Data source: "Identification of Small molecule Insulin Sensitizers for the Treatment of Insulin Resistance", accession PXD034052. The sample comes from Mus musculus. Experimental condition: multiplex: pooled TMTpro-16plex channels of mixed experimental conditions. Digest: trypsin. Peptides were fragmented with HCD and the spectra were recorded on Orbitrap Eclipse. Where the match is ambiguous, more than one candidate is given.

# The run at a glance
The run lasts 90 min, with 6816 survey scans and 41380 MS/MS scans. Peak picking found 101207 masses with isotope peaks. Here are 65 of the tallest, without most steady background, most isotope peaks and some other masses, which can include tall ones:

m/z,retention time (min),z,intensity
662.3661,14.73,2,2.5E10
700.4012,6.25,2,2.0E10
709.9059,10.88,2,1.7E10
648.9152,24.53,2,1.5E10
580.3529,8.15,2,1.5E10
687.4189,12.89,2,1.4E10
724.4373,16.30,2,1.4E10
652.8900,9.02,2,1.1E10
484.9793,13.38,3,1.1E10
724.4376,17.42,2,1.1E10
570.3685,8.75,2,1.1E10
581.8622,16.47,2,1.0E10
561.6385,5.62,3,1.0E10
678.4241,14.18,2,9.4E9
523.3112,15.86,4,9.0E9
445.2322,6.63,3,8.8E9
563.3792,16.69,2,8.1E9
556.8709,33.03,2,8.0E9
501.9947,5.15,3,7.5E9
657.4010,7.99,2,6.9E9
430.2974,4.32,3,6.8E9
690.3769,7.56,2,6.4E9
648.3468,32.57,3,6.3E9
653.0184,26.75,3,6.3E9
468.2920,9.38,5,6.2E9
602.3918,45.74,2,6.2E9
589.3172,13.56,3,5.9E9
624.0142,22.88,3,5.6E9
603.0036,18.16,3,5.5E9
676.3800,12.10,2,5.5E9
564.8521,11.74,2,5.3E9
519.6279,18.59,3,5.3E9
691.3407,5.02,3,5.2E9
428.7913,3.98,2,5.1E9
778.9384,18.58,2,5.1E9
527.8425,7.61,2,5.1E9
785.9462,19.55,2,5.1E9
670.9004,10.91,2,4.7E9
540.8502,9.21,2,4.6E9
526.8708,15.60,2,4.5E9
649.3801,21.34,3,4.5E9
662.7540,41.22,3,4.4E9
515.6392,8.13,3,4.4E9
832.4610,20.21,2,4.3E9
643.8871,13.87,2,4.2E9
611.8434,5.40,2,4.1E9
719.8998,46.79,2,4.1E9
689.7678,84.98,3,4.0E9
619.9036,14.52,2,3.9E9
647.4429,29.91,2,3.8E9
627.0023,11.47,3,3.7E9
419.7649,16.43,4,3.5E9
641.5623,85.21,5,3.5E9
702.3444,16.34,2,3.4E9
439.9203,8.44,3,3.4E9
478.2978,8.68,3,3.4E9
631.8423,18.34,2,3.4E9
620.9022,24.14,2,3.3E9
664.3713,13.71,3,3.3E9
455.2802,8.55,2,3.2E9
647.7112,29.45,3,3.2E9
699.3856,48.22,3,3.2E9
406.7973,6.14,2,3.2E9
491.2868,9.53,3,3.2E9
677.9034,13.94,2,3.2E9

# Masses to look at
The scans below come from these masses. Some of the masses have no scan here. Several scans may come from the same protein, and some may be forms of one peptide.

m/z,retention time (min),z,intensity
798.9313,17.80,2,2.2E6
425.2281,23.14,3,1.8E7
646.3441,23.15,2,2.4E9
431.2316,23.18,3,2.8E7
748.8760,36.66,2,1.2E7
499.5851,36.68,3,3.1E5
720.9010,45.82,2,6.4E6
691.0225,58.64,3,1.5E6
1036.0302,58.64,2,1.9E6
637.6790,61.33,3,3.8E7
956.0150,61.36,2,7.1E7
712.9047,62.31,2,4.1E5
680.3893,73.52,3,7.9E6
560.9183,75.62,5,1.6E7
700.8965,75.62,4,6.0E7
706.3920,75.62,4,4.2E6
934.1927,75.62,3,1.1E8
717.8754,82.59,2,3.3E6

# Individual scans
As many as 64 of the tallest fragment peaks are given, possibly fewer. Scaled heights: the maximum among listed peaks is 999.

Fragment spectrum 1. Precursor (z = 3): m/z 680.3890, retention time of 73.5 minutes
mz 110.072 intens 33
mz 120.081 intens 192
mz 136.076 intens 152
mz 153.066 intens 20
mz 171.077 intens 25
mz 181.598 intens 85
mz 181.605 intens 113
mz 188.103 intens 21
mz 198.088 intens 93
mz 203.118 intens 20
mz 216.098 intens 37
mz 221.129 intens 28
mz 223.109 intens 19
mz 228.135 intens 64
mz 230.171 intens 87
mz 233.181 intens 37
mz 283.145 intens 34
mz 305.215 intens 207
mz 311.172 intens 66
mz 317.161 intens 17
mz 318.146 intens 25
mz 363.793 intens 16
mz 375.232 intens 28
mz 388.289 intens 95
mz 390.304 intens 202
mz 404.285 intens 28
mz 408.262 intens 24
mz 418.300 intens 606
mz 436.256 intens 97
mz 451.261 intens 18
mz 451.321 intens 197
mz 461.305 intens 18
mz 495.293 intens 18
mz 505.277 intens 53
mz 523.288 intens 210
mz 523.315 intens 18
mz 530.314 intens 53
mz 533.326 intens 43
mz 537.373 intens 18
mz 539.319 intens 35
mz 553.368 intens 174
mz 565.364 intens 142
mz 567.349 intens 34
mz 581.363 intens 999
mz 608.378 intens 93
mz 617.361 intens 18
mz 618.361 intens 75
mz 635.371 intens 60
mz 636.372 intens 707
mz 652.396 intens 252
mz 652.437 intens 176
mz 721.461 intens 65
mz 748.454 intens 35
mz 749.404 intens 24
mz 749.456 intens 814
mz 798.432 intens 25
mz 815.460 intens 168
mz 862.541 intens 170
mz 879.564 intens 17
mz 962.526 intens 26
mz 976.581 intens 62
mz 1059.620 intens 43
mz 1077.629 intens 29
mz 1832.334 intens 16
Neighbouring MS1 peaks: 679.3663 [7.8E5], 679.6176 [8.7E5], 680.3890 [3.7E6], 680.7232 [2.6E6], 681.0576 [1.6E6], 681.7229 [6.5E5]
Identified fragments: y1 = 451.321 | y2 = 565.364 | y3 = 652.396 | y4 = 815.460 | y5 = 962.526 | b1 = 436.256 | b2 = 523.288 | b3 = 636.372 | b4 = 749.456 | b5 = 862.541 | b6 = 976.581 | b7 = 1077.629 | y3-NH3 = 635.371 | y4-NH3 = 798.432 | b2-H2O = 505.277 | b3-H2O = 618.361 | b7-H2O = 1059.620 | a1 = 408.262 | a2 = 495.293 | a3 = 608.378 | a4 = 721.461 | int NT-CO = 188.103 | int NT-H2O = 198.088 | int NT = 216.098 | int IN = 228.135 | immonium F = 120.081 | immonium Y = 136.076 | intact tag = 305.215
Peptide candidates:
#1 [+304.2071]-MSLIINTFYSNK[+304.2071] (0.99)
Protein: Heat shock protein HSP 90-beta (Hsp90ab1, P11499) (or a close relative)

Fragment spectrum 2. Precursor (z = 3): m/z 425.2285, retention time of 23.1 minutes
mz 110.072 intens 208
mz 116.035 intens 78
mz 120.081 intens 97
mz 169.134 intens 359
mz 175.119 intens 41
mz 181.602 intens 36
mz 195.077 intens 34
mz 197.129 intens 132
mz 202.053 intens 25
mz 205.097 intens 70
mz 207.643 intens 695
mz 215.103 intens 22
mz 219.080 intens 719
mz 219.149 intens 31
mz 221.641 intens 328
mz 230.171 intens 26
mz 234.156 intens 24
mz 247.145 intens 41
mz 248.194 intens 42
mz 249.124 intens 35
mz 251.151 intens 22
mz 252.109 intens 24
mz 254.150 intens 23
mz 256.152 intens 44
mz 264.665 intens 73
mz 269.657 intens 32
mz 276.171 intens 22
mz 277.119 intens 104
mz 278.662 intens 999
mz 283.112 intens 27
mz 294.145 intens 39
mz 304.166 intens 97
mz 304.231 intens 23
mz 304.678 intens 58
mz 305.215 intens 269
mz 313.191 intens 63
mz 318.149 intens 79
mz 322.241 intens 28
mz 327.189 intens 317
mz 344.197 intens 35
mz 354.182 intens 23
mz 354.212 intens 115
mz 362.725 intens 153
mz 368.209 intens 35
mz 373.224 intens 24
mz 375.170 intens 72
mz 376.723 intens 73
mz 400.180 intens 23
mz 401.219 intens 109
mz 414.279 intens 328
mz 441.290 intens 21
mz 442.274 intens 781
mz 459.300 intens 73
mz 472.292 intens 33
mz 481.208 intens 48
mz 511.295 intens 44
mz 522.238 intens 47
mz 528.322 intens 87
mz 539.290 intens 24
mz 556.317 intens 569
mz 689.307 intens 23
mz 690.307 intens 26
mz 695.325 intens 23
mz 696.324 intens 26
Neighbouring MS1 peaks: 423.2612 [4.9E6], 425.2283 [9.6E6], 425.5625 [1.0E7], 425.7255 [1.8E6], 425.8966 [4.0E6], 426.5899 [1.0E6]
Identified fragments: y2 = 219.080 | y3 = 318.149 | y4 = 375.170 | y5 = 522.238 | b1 = 442.274 | b1++ = 221.641 | b2 = 556.317 | b2++ = 278.662 | b3++ = 327.189 | b4++ = 376.723 | b2-NH3 = 539.290 | b2-H2O++ = 269.657 | b4-NH3++ = 368.209 | a1 = 414.279 | a2 = 528.322 | int PV-CO = 169.134 | int PV = 197.129 | int FG = 205.097 | int VF-CO = 219.149 | int VF = 247.145 | int VFG = 304.166 | int PVF = 344.197 | int PVFG = 401.219 | immonium H = 110.072 | immonium F = 120.081 | intact tag = 305.215
Peptide candidates:
#1 [+304.2071]-HNPVFGVMS[-18.0106] (0.85)
Protein: Actin-related protein 3 (Actr3, Q99JY9) (or a close relative)

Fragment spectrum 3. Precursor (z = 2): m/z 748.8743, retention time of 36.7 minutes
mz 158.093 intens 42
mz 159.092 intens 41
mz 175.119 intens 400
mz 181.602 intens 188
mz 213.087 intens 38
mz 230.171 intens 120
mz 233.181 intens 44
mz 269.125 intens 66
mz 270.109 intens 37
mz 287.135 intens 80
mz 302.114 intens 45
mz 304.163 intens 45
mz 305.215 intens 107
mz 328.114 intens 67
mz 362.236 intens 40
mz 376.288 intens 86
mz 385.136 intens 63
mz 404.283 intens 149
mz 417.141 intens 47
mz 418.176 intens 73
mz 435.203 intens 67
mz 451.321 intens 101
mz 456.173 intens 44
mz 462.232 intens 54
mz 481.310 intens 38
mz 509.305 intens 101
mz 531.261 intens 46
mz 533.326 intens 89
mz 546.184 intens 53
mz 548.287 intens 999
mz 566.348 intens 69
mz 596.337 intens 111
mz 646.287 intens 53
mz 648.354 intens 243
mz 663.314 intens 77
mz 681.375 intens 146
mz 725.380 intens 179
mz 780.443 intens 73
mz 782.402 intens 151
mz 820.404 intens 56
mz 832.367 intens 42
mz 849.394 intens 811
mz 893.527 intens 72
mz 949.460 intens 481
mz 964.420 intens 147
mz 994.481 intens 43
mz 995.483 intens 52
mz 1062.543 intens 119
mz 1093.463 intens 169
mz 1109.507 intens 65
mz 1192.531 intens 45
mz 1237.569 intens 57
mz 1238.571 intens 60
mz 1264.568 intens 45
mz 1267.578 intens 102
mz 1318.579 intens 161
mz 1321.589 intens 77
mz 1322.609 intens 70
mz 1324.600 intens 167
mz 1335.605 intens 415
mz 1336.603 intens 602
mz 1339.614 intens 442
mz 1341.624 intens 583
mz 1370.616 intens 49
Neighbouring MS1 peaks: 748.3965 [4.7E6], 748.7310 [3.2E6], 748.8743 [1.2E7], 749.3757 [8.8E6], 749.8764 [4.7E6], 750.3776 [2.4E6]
Identified fragments: y1 = 175.119 | y2 = 304.163 | y3 = 435.203 | y4 = 548.287 | y5 = 663.314 | y6 = 849.394 | y7 = 964.420 | y8 = 1093.463 | b1 = 404.283 | b2 = 533.326 | b3 = 648.354 | b5 = 949.460 | b6 = 1062.543 | y1-NH3 = 158.093 | y2-NH3 = 287.135 | y3-NH3 = 418.176 | y4-NH3 = 531.261 | y5-NH3 = 646.287 | y6-NH3 = 832.367 | a1 = 376.288 | int DW = 302.114 | int DWD = 417.141 | int EDWD = 546.184 | immonium W = 159.092 | intact tag = 305.215
Peptide candidates:
#1 [+304.2071]-VEDWDLMER (0.99)
Protein: Actin-related protein 3 (Actr3, Q99JY9) (or a close relative)

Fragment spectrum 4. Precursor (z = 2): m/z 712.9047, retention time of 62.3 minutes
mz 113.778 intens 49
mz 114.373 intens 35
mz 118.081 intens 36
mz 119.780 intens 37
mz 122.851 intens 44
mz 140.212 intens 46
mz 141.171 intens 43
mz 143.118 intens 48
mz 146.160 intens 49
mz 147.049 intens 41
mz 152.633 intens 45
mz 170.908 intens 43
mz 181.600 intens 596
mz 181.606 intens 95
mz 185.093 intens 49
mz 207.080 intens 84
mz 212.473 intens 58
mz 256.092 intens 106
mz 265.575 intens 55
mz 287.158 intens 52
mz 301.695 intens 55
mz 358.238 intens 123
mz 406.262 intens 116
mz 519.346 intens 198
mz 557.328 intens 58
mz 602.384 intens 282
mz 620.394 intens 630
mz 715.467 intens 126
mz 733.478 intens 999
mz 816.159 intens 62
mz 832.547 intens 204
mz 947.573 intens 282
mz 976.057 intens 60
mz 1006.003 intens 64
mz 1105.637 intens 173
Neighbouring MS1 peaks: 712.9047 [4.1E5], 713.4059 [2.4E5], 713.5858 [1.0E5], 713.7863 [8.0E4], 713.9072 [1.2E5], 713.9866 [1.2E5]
Identified fragments: y2 = 207.080 | b1 = 406.262 | b2 = 519.346 | b3 = 620.394 | b4 = 733.478 | b5 = 832.547 | b6 = 947.573 | b8 = 1105.637 | b3-H2O = 602.384 | b4-H2O = 715.467
Peptide candidates:
#1 [+304.2071]-TLTIVDTGIGM (0.50)
#2 [+304.2071]-TLTLVDTGIGM (0.50)
Protein: Heat shock protein HSP 90-beta (Hsp90ab1, P11499) (or a close relative)

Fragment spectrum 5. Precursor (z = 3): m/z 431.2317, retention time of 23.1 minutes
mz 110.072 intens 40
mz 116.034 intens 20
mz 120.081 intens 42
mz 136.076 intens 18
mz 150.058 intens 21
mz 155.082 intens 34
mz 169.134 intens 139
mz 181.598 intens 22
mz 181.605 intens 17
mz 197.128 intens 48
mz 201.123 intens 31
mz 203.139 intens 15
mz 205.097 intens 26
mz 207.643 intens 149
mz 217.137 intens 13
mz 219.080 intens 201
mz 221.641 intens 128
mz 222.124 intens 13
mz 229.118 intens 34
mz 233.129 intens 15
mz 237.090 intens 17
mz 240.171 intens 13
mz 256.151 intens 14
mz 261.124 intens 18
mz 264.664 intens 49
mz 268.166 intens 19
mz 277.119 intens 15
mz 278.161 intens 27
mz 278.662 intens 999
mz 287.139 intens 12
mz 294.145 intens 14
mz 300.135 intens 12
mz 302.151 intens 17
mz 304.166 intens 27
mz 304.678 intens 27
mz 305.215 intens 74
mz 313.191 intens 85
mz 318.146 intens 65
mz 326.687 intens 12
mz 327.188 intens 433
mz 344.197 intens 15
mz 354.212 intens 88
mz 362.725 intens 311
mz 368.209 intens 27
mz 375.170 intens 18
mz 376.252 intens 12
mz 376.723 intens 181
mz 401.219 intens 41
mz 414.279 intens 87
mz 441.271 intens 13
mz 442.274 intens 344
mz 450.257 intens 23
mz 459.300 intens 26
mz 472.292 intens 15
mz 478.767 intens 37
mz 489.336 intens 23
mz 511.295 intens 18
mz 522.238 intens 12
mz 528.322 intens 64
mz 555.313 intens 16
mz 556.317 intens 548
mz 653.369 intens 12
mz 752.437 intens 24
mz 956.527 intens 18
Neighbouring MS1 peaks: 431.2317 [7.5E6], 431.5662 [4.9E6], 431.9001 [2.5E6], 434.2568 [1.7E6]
Against scan 2, the neutral mass is about 18.01 Da heavier. Recurring here: that scan's b1, b1++, b2, b2++, b3++ and b4++. Shifted by that mass: that scan's y2 to 237.090.
Identified fragments: y2 = 237.090 | b1 = 442.274 | b1++ = 221.641 | b2 = 556.317 | b2++ = 278.662 | b3 = 653.369 | b3++ = 327.188 | b4 = 752.437 | b4++ = 376.723 | b5++ = 450.257 | b6 = 956.527 | b6++ = 478.767 | y2-H2O = 219.080 | y3-H2O = 318.146 | y4-H2O = 375.170 | y5-H2O = 522.238 | b4-NH3++ = 368.209 | a1 = 414.279 | a2 = 528.322 | int PV-CO = 169.134 | int PV = 197.128 | int FG = 205.097 | int VFG = 304.166 | int PVF = 344.197 | int PVFG = 401.219 | immonium H = 110.072 | immonium F = 120.081 | intact tag = 305.215
Peptide candidates:
#1 [+304.2071]-HNPVFGVMS (0.99)
Protein: Actin-related protein 3 (Actr3, Q99JY9) (or a close relative)

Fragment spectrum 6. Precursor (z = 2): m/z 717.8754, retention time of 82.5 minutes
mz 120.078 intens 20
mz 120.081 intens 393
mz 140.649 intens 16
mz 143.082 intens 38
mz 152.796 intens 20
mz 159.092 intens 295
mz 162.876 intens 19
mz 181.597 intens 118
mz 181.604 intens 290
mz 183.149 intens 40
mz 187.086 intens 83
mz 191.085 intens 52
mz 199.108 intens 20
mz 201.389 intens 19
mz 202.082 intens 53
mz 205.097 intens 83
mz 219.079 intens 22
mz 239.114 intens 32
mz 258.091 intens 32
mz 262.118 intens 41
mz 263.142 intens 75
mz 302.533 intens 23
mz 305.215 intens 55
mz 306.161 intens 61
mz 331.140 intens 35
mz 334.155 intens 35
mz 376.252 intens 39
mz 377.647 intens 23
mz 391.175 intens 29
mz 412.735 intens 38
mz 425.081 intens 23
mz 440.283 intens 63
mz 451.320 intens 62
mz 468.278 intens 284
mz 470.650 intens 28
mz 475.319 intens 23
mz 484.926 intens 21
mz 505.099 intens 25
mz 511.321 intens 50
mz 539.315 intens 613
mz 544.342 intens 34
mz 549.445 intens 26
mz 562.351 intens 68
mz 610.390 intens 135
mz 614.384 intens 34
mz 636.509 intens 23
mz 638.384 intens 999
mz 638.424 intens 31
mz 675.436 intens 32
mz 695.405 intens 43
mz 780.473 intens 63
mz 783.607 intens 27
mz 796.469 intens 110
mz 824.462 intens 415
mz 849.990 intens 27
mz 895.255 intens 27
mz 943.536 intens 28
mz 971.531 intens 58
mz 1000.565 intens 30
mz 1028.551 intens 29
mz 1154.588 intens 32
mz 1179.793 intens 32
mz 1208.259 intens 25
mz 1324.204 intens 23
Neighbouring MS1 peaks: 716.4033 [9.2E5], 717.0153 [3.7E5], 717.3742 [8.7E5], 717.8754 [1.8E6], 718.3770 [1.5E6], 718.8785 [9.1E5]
Identified fragments: y2 = 263.142 | b1 = 468.278 | b2 = 539.315 | b3 = 638.384 | b4 = 824.462 | b5 = 971.531 | b6 = 1028.551 | b8-H2O = 1154.588 | a1 = 440.283 | a2 = 511.321 | a3 = 610.390 | a4 = 796.469 | a5 = 943.536 | int SM-CO = 191.085 | int GGS = 202.082 | int FG = 205.097 | int SM = 219.079 | int FGG = 262.118 | int WF-CO = 306.161 | int WF = 334.155 | int WFG = 391.175 | immonium F = 120.081 | immonium W = 159.092 | intact tag = 305.215
Peptide candidates:
#1 [+304.2071]-YAVWFGGSML (0.99)
Protein: Actin-related protein 3 (Actr3, Q99JY9) (or a close relative)

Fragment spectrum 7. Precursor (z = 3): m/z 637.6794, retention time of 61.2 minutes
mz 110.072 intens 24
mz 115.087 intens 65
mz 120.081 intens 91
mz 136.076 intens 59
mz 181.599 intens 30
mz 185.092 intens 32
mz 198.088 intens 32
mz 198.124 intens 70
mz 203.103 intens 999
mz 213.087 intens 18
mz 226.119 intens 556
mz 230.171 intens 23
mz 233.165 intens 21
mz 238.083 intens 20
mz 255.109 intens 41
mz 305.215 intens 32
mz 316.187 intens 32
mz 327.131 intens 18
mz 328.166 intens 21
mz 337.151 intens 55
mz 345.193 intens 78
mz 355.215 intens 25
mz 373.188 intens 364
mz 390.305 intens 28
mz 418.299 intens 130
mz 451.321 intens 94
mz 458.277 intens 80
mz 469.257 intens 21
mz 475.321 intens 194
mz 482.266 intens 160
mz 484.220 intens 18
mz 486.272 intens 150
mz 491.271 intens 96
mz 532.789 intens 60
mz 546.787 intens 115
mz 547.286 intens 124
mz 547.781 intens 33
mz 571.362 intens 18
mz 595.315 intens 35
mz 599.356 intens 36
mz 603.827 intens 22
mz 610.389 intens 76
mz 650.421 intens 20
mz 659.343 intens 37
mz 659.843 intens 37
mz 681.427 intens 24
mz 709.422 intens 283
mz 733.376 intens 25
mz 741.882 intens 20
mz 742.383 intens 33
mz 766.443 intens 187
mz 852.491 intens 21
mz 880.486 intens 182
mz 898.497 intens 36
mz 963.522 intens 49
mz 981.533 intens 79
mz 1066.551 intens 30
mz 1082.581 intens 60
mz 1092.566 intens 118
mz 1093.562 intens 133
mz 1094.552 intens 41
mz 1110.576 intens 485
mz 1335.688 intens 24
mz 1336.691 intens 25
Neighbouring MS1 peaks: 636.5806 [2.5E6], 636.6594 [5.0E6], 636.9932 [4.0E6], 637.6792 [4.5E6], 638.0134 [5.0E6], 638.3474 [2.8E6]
Identified fragments: y2 = 203.103 | y3 = 316.187 | b1 = 418.299 | b2 = 475.321 | b4 = 709.422 | b5 = 766.443 | b6 = 880.486 | b7 = 981.533 | b8 = 1110.576 | b10 = 1335.688 | y2-H2O = 185.092 | b7-H2O = 963.522 | b8-H2O = 1092.566 | a1 = 390.305 | a3 = 610.389 | a4 = 681.427 | a6 = 852.491 | a8 = 1082.581 | int PQ-CO = 198.124 | int PQ = 226.119 | int PQF = 373.188 | int PQFI = 486.272 | int PQFII = 599.356 | immonium F = 120.081 | immonium Y = 136.076 | intact tag = 305.215 | b8-H2O M+1 = 1093.562 | b10 M+1 = 1336.691
Peptide candidates:
#1 [+304.2071]-LGYAGNTEPQFIIPS (0.99)
Protein: Actin-related protein 3 (Actr3, Q99JY9) (or a close relative)

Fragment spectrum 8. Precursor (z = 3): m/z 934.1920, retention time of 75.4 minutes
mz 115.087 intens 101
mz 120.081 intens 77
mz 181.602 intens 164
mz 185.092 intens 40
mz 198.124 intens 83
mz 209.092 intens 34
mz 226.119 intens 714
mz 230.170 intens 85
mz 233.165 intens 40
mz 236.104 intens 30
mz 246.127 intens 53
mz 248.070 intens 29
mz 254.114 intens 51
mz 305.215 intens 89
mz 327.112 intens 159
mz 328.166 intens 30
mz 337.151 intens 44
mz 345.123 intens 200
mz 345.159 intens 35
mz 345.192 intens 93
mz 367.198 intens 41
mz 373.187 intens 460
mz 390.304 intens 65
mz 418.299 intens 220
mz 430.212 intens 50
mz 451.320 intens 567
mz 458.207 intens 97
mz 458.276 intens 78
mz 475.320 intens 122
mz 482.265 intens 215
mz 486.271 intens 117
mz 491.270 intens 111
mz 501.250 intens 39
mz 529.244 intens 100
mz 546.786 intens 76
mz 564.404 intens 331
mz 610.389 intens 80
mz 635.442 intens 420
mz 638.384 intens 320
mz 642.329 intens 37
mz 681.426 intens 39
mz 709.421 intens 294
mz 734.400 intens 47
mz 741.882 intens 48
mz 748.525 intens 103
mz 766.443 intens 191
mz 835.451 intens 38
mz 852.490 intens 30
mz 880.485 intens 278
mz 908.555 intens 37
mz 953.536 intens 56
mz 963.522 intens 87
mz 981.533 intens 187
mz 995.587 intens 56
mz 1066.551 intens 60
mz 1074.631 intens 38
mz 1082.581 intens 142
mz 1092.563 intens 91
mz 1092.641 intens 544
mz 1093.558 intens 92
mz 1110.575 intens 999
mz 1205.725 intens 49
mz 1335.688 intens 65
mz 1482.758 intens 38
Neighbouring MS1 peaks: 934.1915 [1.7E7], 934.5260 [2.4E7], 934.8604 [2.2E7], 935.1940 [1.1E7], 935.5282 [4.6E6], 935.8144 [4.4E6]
Relative to scan 7, this peptide measures about 889.54 Da heavier. Recurring here: that scan's b1, b2, b4, b5, b6, b7, b8 and b10. Shifted by that mass: that scan's y2 to 1092.641 (y7 here), y3 to 1205.725 (y8 here).
Identified fragments: y1 = 451.320 | y2 = 564.404 | y3 = 635.442 | y4 = 748.525 | y5 = 908.555 | y6 = 995.587 | y7 = 1092.641 | y8 = 1205.725 | b1 = 418.299 | b2 = 475.320 | b3 = 638.384 | b4 = 709.421 | b5 = 766.443 | b6 = 880.485 | b7 = 981.533 | b8 = 1110.575 | b10 = 1335.688 | b11 = 1482.758 | y7-H2O = 1074.631 | b7-H2O = 963.522 | b8-H2O = 1092.563 | b8-NH3 = 1093.558 | a1 = 390.304 | a3 = 610.389 | a4 = 681.426 | a6 = 852.490 | a7 = 953.536 | a8 = 1082.581 | int PS = 185.092 | int PQ-CO = 198.124 | int PQ = 226.119 | int SC[+57.0215] = 248.070 | int PSC[+57.0215]-H2O = 327.112 | int PSC[+57.0215] = 345.123 | int C[+57.0215]IA = 345.159 | int PQF = 373.187 | int IPSC[+57.0215] = 458.207 | int PQFI = 486.271 | int PSC[+57.0215]IA = 529.244 | int PSC[+57.0215]IAI = 642.329 | immonium F = 120.081 | intact tag = 305.215
Peptide candidates:
#1 [+304.2071]-LGYAGNTEPQFIIPSC[+57.0215]IAIK[+304.2071] (0.99)
Protein: Actin-related protein 3 (Actr3, Q99JY9)

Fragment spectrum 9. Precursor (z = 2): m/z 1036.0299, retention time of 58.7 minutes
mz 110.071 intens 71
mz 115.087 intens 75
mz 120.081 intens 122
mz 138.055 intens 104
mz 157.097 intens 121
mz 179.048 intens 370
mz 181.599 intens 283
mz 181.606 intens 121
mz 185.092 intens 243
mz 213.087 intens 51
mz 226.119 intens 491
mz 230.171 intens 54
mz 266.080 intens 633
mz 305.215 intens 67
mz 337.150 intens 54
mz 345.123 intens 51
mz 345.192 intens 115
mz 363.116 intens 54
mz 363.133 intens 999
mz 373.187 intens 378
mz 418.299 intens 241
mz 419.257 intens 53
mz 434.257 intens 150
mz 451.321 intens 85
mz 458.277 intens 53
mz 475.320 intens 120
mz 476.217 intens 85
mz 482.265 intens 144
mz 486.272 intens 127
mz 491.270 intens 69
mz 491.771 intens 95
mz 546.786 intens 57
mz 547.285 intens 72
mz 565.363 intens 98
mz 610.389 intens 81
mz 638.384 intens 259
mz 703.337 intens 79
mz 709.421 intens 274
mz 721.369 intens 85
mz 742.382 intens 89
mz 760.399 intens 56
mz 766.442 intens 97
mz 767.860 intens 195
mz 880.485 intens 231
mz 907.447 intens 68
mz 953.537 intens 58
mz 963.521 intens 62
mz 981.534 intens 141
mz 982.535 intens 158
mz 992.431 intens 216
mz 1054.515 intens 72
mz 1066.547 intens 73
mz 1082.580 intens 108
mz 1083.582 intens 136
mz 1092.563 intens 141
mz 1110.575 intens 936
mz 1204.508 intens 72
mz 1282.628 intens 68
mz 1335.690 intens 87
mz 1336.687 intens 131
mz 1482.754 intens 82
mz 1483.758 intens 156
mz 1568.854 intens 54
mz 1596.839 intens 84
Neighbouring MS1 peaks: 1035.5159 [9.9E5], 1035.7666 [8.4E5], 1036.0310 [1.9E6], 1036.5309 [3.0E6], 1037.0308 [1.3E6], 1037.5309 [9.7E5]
Relative to scan 7, the neutral mass is about 160.03 Da heavier. Recurring here: scan 7's b1, b2, b4, b5, b6, b7, b8 and b10. Moved by the same mass: scan 7's y2 to 363.133 (y3 here), y3 to 476.217 (y4 here).
Identified fragments: y1 = 179.048 | y2 = 266.080 | y3 = 363.133 | y4 = 476.217 | b1 = 418.299 | b2 = 475.320 | b3 = 638.384 | b4 = 709.421 | b5 = 766.442 | b6 = 880.485 | b7 = 981.534 | b8 = 1110.575 | b10 = 1335.690 | b11 = 1482.754 | y3-H2O = 345.123 | b7-H2O = 963.521 | b8-H2O = 1092.563 | a3 = 610.389 | a7 = 953.537 | a8 = 1082.580 | int PS-CO = 157.097 | int PS = 185.092 | int PQ = 226.119 | int PQF = 373.187 | int PQFI = 486.272 | immonium F = 120.081 | intact tag = 305.215 | b7 M+1 = 982.535 | a8 M+1 = 1083.582 | b10 M+1 = 1336.687
Peptide candidates:
#1 [+304.2071]-LGYAGNTEPQFIIPSC[+57.0215] (0.99)
Protein: Actin-related protein 3 (Actr3, Q99JY9) (or a close relative)

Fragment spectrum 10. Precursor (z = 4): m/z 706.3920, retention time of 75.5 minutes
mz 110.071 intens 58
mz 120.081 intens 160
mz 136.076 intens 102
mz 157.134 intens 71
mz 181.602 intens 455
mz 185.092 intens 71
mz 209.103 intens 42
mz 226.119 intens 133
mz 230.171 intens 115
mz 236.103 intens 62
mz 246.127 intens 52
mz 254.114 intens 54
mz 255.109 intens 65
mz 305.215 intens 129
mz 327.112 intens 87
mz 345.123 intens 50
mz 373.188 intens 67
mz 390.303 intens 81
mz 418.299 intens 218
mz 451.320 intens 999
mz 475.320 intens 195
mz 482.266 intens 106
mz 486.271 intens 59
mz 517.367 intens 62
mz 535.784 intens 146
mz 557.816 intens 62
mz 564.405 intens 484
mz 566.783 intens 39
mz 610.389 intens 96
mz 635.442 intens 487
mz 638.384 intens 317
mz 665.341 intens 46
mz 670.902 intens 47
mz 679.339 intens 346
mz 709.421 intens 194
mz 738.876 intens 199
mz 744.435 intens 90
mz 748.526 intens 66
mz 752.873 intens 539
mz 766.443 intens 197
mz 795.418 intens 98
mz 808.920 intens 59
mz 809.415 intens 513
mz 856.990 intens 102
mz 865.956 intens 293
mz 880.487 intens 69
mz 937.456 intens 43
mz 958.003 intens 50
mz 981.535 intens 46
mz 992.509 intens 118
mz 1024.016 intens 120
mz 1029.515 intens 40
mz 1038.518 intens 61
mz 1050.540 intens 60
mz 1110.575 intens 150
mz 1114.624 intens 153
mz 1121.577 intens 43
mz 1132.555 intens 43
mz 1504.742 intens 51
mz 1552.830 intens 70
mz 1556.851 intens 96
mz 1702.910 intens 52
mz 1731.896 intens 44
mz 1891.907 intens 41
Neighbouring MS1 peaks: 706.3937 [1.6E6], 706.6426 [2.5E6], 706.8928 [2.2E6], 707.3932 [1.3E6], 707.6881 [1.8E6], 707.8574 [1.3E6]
Identified fragments: none
Peptide candidates: no confident match

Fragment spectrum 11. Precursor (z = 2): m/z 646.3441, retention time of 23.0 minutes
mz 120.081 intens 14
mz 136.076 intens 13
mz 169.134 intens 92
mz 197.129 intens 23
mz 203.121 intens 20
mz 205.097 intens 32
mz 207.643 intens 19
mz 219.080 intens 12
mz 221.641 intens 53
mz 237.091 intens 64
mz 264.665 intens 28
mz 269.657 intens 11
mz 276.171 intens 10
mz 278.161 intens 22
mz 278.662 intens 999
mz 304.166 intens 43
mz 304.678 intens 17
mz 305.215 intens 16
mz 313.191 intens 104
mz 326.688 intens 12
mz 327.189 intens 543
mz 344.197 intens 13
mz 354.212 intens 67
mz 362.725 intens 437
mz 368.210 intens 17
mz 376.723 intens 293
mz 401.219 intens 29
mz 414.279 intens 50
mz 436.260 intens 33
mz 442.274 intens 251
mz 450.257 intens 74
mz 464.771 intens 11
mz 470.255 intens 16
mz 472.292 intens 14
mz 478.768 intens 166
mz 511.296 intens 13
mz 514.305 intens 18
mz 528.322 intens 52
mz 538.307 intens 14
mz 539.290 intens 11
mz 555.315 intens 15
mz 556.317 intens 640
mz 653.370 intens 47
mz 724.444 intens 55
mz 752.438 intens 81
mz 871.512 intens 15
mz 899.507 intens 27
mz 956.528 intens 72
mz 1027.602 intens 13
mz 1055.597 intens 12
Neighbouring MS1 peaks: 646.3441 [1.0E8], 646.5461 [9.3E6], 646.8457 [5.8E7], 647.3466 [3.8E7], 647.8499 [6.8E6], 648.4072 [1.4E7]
The same neutral mass as scan 5, in a different charge state and at about the same time. The peaks in common include that scan's b2, b3, b4, b4++, b5++, b6, b6++ and y2.
Identified fragments: y2 = 237.091 | b1 = 442.274 | b2 = 556.317 | b3 = 653.370 | b4 = 752.438 | b4++ = 376.723 | b5 = 899.507 | b5++ = 450.257 | b6 = 956.528 | b6++ = 478.768 | b7 = 1055.597 | y2-H2O = 219.080 | b2-H2O = 538.307 | b2-NH3 = 539.290 | b4-NH3++ = 368.210 | b6-NH3++ = 470.255 | a1 = 414.279 | a2 = 528.322 | a4 = 724.444 | a5 = 871.512 | a7 = 1027.602 | int PV-CO = 169.134 | int PV = 197.129 | int FG = 205.097 | int VFG = 304.166 | int PVF = 344.197 | int PVFG = 401.219 | immonium F = 120.081 | intact tag = 305.215
Peptide candidates:
#1 [+304.2071]-HNPVFGVMS (0.99)
Protein: Actin-related protein 3 (Actr3, Q99JY9) (or a close relative)

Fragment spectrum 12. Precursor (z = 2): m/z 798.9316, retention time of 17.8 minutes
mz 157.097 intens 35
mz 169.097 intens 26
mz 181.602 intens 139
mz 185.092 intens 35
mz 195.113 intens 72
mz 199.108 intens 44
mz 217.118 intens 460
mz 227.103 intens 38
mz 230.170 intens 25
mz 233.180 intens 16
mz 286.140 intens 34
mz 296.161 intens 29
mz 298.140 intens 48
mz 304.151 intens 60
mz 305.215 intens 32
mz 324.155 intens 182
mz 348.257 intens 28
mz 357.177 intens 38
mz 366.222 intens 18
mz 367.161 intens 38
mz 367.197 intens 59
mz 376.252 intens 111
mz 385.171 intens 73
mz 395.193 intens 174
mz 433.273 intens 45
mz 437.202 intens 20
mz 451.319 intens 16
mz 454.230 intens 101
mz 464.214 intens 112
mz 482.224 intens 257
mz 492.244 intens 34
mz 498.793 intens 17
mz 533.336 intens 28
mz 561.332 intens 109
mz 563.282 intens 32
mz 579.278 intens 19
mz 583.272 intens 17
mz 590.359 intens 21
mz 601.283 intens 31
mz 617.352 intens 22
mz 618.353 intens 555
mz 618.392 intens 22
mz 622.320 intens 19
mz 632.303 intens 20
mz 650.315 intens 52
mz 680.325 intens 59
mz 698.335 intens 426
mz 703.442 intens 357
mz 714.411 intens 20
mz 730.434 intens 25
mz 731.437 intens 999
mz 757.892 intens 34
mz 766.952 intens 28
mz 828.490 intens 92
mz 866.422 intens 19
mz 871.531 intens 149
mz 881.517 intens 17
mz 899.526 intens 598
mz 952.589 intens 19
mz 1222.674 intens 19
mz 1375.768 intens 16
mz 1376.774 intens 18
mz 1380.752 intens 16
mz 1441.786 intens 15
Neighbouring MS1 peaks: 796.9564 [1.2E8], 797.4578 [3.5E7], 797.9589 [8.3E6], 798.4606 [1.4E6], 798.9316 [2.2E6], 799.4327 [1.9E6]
Identified fragments: y2 = 217.118 | y3 = 304.151 | y6 = 601.283 | y7 = 698.335 | y9 = 866.422 | b1 = 376.252 | b2 = 433.273 | b3 = 561.332 | b4 = 618.353 | b5 = 731.437 | b6 = 828.490 | b7 = 899.526 | b10 = 1222.674 | b12 = 1380.752 | y2-H2O = 199.108 | y3-H2O = 286.140 | y4-H2O = 357.177 | y6-H2O = 583.272 | y7-H2O = 680.325 | b5-NH3 = 714.411 | b7-H2O = 881.517 | a1 = 348.257 | a3 = 533.336 | a4 = 590.359 | a5 = 703.442 | a7 = 871.531 | int SP-CO = 157.097 | int PA = 169.097 | int SP = 185.092 | int PP = 195.113 | int PE = 227.103 | int PEA = 298.140 | int PPE = 324.155 | int PEAS = 385.171 | int APPE = 395.193 | int PPEAS = 482.224 | int PAPPE = 492.244 | int PAPPEA = 563.282 | int PPEASP = 579.278 | intact tag = 305.215
Peptide candidates:
#1 [+304.2071]-AGQGIPAPPEASPT (0.99)
Protein: UV excision repair protein RAD23 homolog A (Rad23a, P54726)

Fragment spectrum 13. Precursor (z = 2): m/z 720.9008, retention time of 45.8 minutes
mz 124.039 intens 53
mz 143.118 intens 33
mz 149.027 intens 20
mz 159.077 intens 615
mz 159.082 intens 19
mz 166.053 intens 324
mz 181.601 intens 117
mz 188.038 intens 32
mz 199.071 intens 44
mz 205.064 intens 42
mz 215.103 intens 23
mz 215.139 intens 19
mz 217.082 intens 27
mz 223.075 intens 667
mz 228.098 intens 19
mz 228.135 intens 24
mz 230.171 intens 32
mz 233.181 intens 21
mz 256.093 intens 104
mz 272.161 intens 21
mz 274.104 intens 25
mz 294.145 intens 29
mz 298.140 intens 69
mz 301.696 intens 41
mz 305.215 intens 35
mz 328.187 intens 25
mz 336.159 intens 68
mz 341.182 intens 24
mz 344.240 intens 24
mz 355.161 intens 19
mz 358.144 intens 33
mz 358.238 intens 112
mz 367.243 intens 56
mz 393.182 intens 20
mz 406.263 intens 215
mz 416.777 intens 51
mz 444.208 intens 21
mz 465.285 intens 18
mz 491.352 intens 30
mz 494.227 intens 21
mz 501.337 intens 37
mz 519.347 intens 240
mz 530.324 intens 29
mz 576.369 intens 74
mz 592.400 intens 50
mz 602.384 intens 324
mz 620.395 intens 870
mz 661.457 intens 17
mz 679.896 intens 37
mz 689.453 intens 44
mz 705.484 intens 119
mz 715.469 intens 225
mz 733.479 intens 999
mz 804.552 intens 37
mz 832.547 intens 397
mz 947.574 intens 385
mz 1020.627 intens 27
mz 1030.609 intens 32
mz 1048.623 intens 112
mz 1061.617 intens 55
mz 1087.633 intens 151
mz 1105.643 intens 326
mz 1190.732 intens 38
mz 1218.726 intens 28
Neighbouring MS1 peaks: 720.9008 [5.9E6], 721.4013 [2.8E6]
Identified fragments: y1 = 166.053 | y2 = 223.075 | y3 = 336.159 | y4 = 393.182 | y5 = 494.227 | b1 = 406.263 | b2 = 519.347 | b3 = 620.395 | b4 = 733.479 | b5 = 832.547 | b6 = 947.574 | b7 = 1048.623 | b8 = 1105.643 | b9 = 1218.726 | y2-CH4SO = 159.077 | y2-H2O = 205.064 | y3-CH4SO = 272.161 | b2-H2O = 501.337 | b3-H2O = 602.384 | b4-H2O = 715.469 | b7-H2O = 1030.609 | b8-H2O = 1087.633 | a2 = 491.352 | a3 = 592.400 | a4 = 705.484 | a5 = 804.552 | a7 = 1020.627 | a9 = 1190.732 | int DT-H2O = 199.071 | int VD = 215.103 | int LT = 215.139 | int DT = 217.082 | int GIG = 228.135 | int DTG-H2O = 256.093 | int DTG = 274.104 | int IVD = 328.187 | intact tag = 305.215
Peptide candidates:
#1 [+304.2071]-TLTIVDTGIGM[+15.9949] (0.50)
#2 [+304.2071]-TLTLVDTGIGM[+15.9949] (0.50)
Protein: Heat shock protein HSP 90-beta (Hsp90ab1, P11499) (or a close relative)

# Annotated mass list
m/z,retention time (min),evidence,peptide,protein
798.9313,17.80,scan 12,[+304.2071]-AGQGIPAPPEASPT,Rad23a
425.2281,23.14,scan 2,[+304.2071]-HNPVFGVMS[-18.0106],Actr3 (or a close relative)
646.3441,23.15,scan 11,[+304.2071]-HNPVFGVMS,Actr3 (or a close relative)
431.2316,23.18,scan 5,[+304.2071]-HNPVFGVMS,Actr3 (or a close relative)
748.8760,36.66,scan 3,[+304.2071]-VEDWDLMER,Actr3 (or a close relative)
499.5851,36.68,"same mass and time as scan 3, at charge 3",[+304.2071]-VEDWDLMER,Actr3 (or a close relative)
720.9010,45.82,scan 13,[+304.2071]-TLTIVDTGIGM[+15.9949] (I or L uncertain),Hsp90ab1 (or a close relative)
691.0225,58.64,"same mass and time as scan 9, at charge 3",[+304.2071]-LGYAGNTEPQFIIPSC[+57.0215],Actr3 (or a close relative)
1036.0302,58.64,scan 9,[+304.2071]-LGYAGNTEPQFIIPSC[+57.0215],Actr3 (or a close relative)
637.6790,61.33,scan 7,[+304.2071]-LGYAGNTEPQFIIPS,Actr3 (or a close relative)
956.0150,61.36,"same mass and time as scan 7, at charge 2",[+304.2071]-LGYAGNTEPQFIIPS,Actr3 (or a close relative)
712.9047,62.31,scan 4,[+304.2071]-TLTIVDTGIGM (I or L uncertain),Hsp90ab1 (or a close relative)
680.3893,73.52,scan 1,[+304.2071]-MSLIINTFYSNK[+304.2071],Hsp90ab1 (or a close relative)
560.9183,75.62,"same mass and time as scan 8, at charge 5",[+304.2071]-LGYAGNTEPQFIIPSC[+57.0215]IAIK[+304.2071],Actr3
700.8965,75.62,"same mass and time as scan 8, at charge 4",[+304.2071]-LGYAGNTEPQFIIPSC[+57.0215]IAIK[+304.2071],Actr3
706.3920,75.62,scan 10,unassigned,-
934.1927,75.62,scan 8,[+304.2071]-LGYAGNTEPQFIIPSC[+57.0215]IAIK[+304.2071],Actr3
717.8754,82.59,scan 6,[+304.2071]-YAVWFGGSML,Actr3 (or a close relative)

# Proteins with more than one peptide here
- Scans 1, 4 and 13: 2 peptides of Heat shock protein HSP 90-beta (Hsp90ab1, P11499). These scans cover residues 25-36 and 83-93 of its 724 residues. Each could also come from a close relative.
- Scans 2, 3, 5, 6, 7, 8, 9 and 11: 6 peptides of Actin-related protein 3 (Actr3, Q99JY9). These scans cover residues 19-38, 83-91, 375-384 and 410-418 of its 418 residues. 5 of the peptides could also come from a close relative.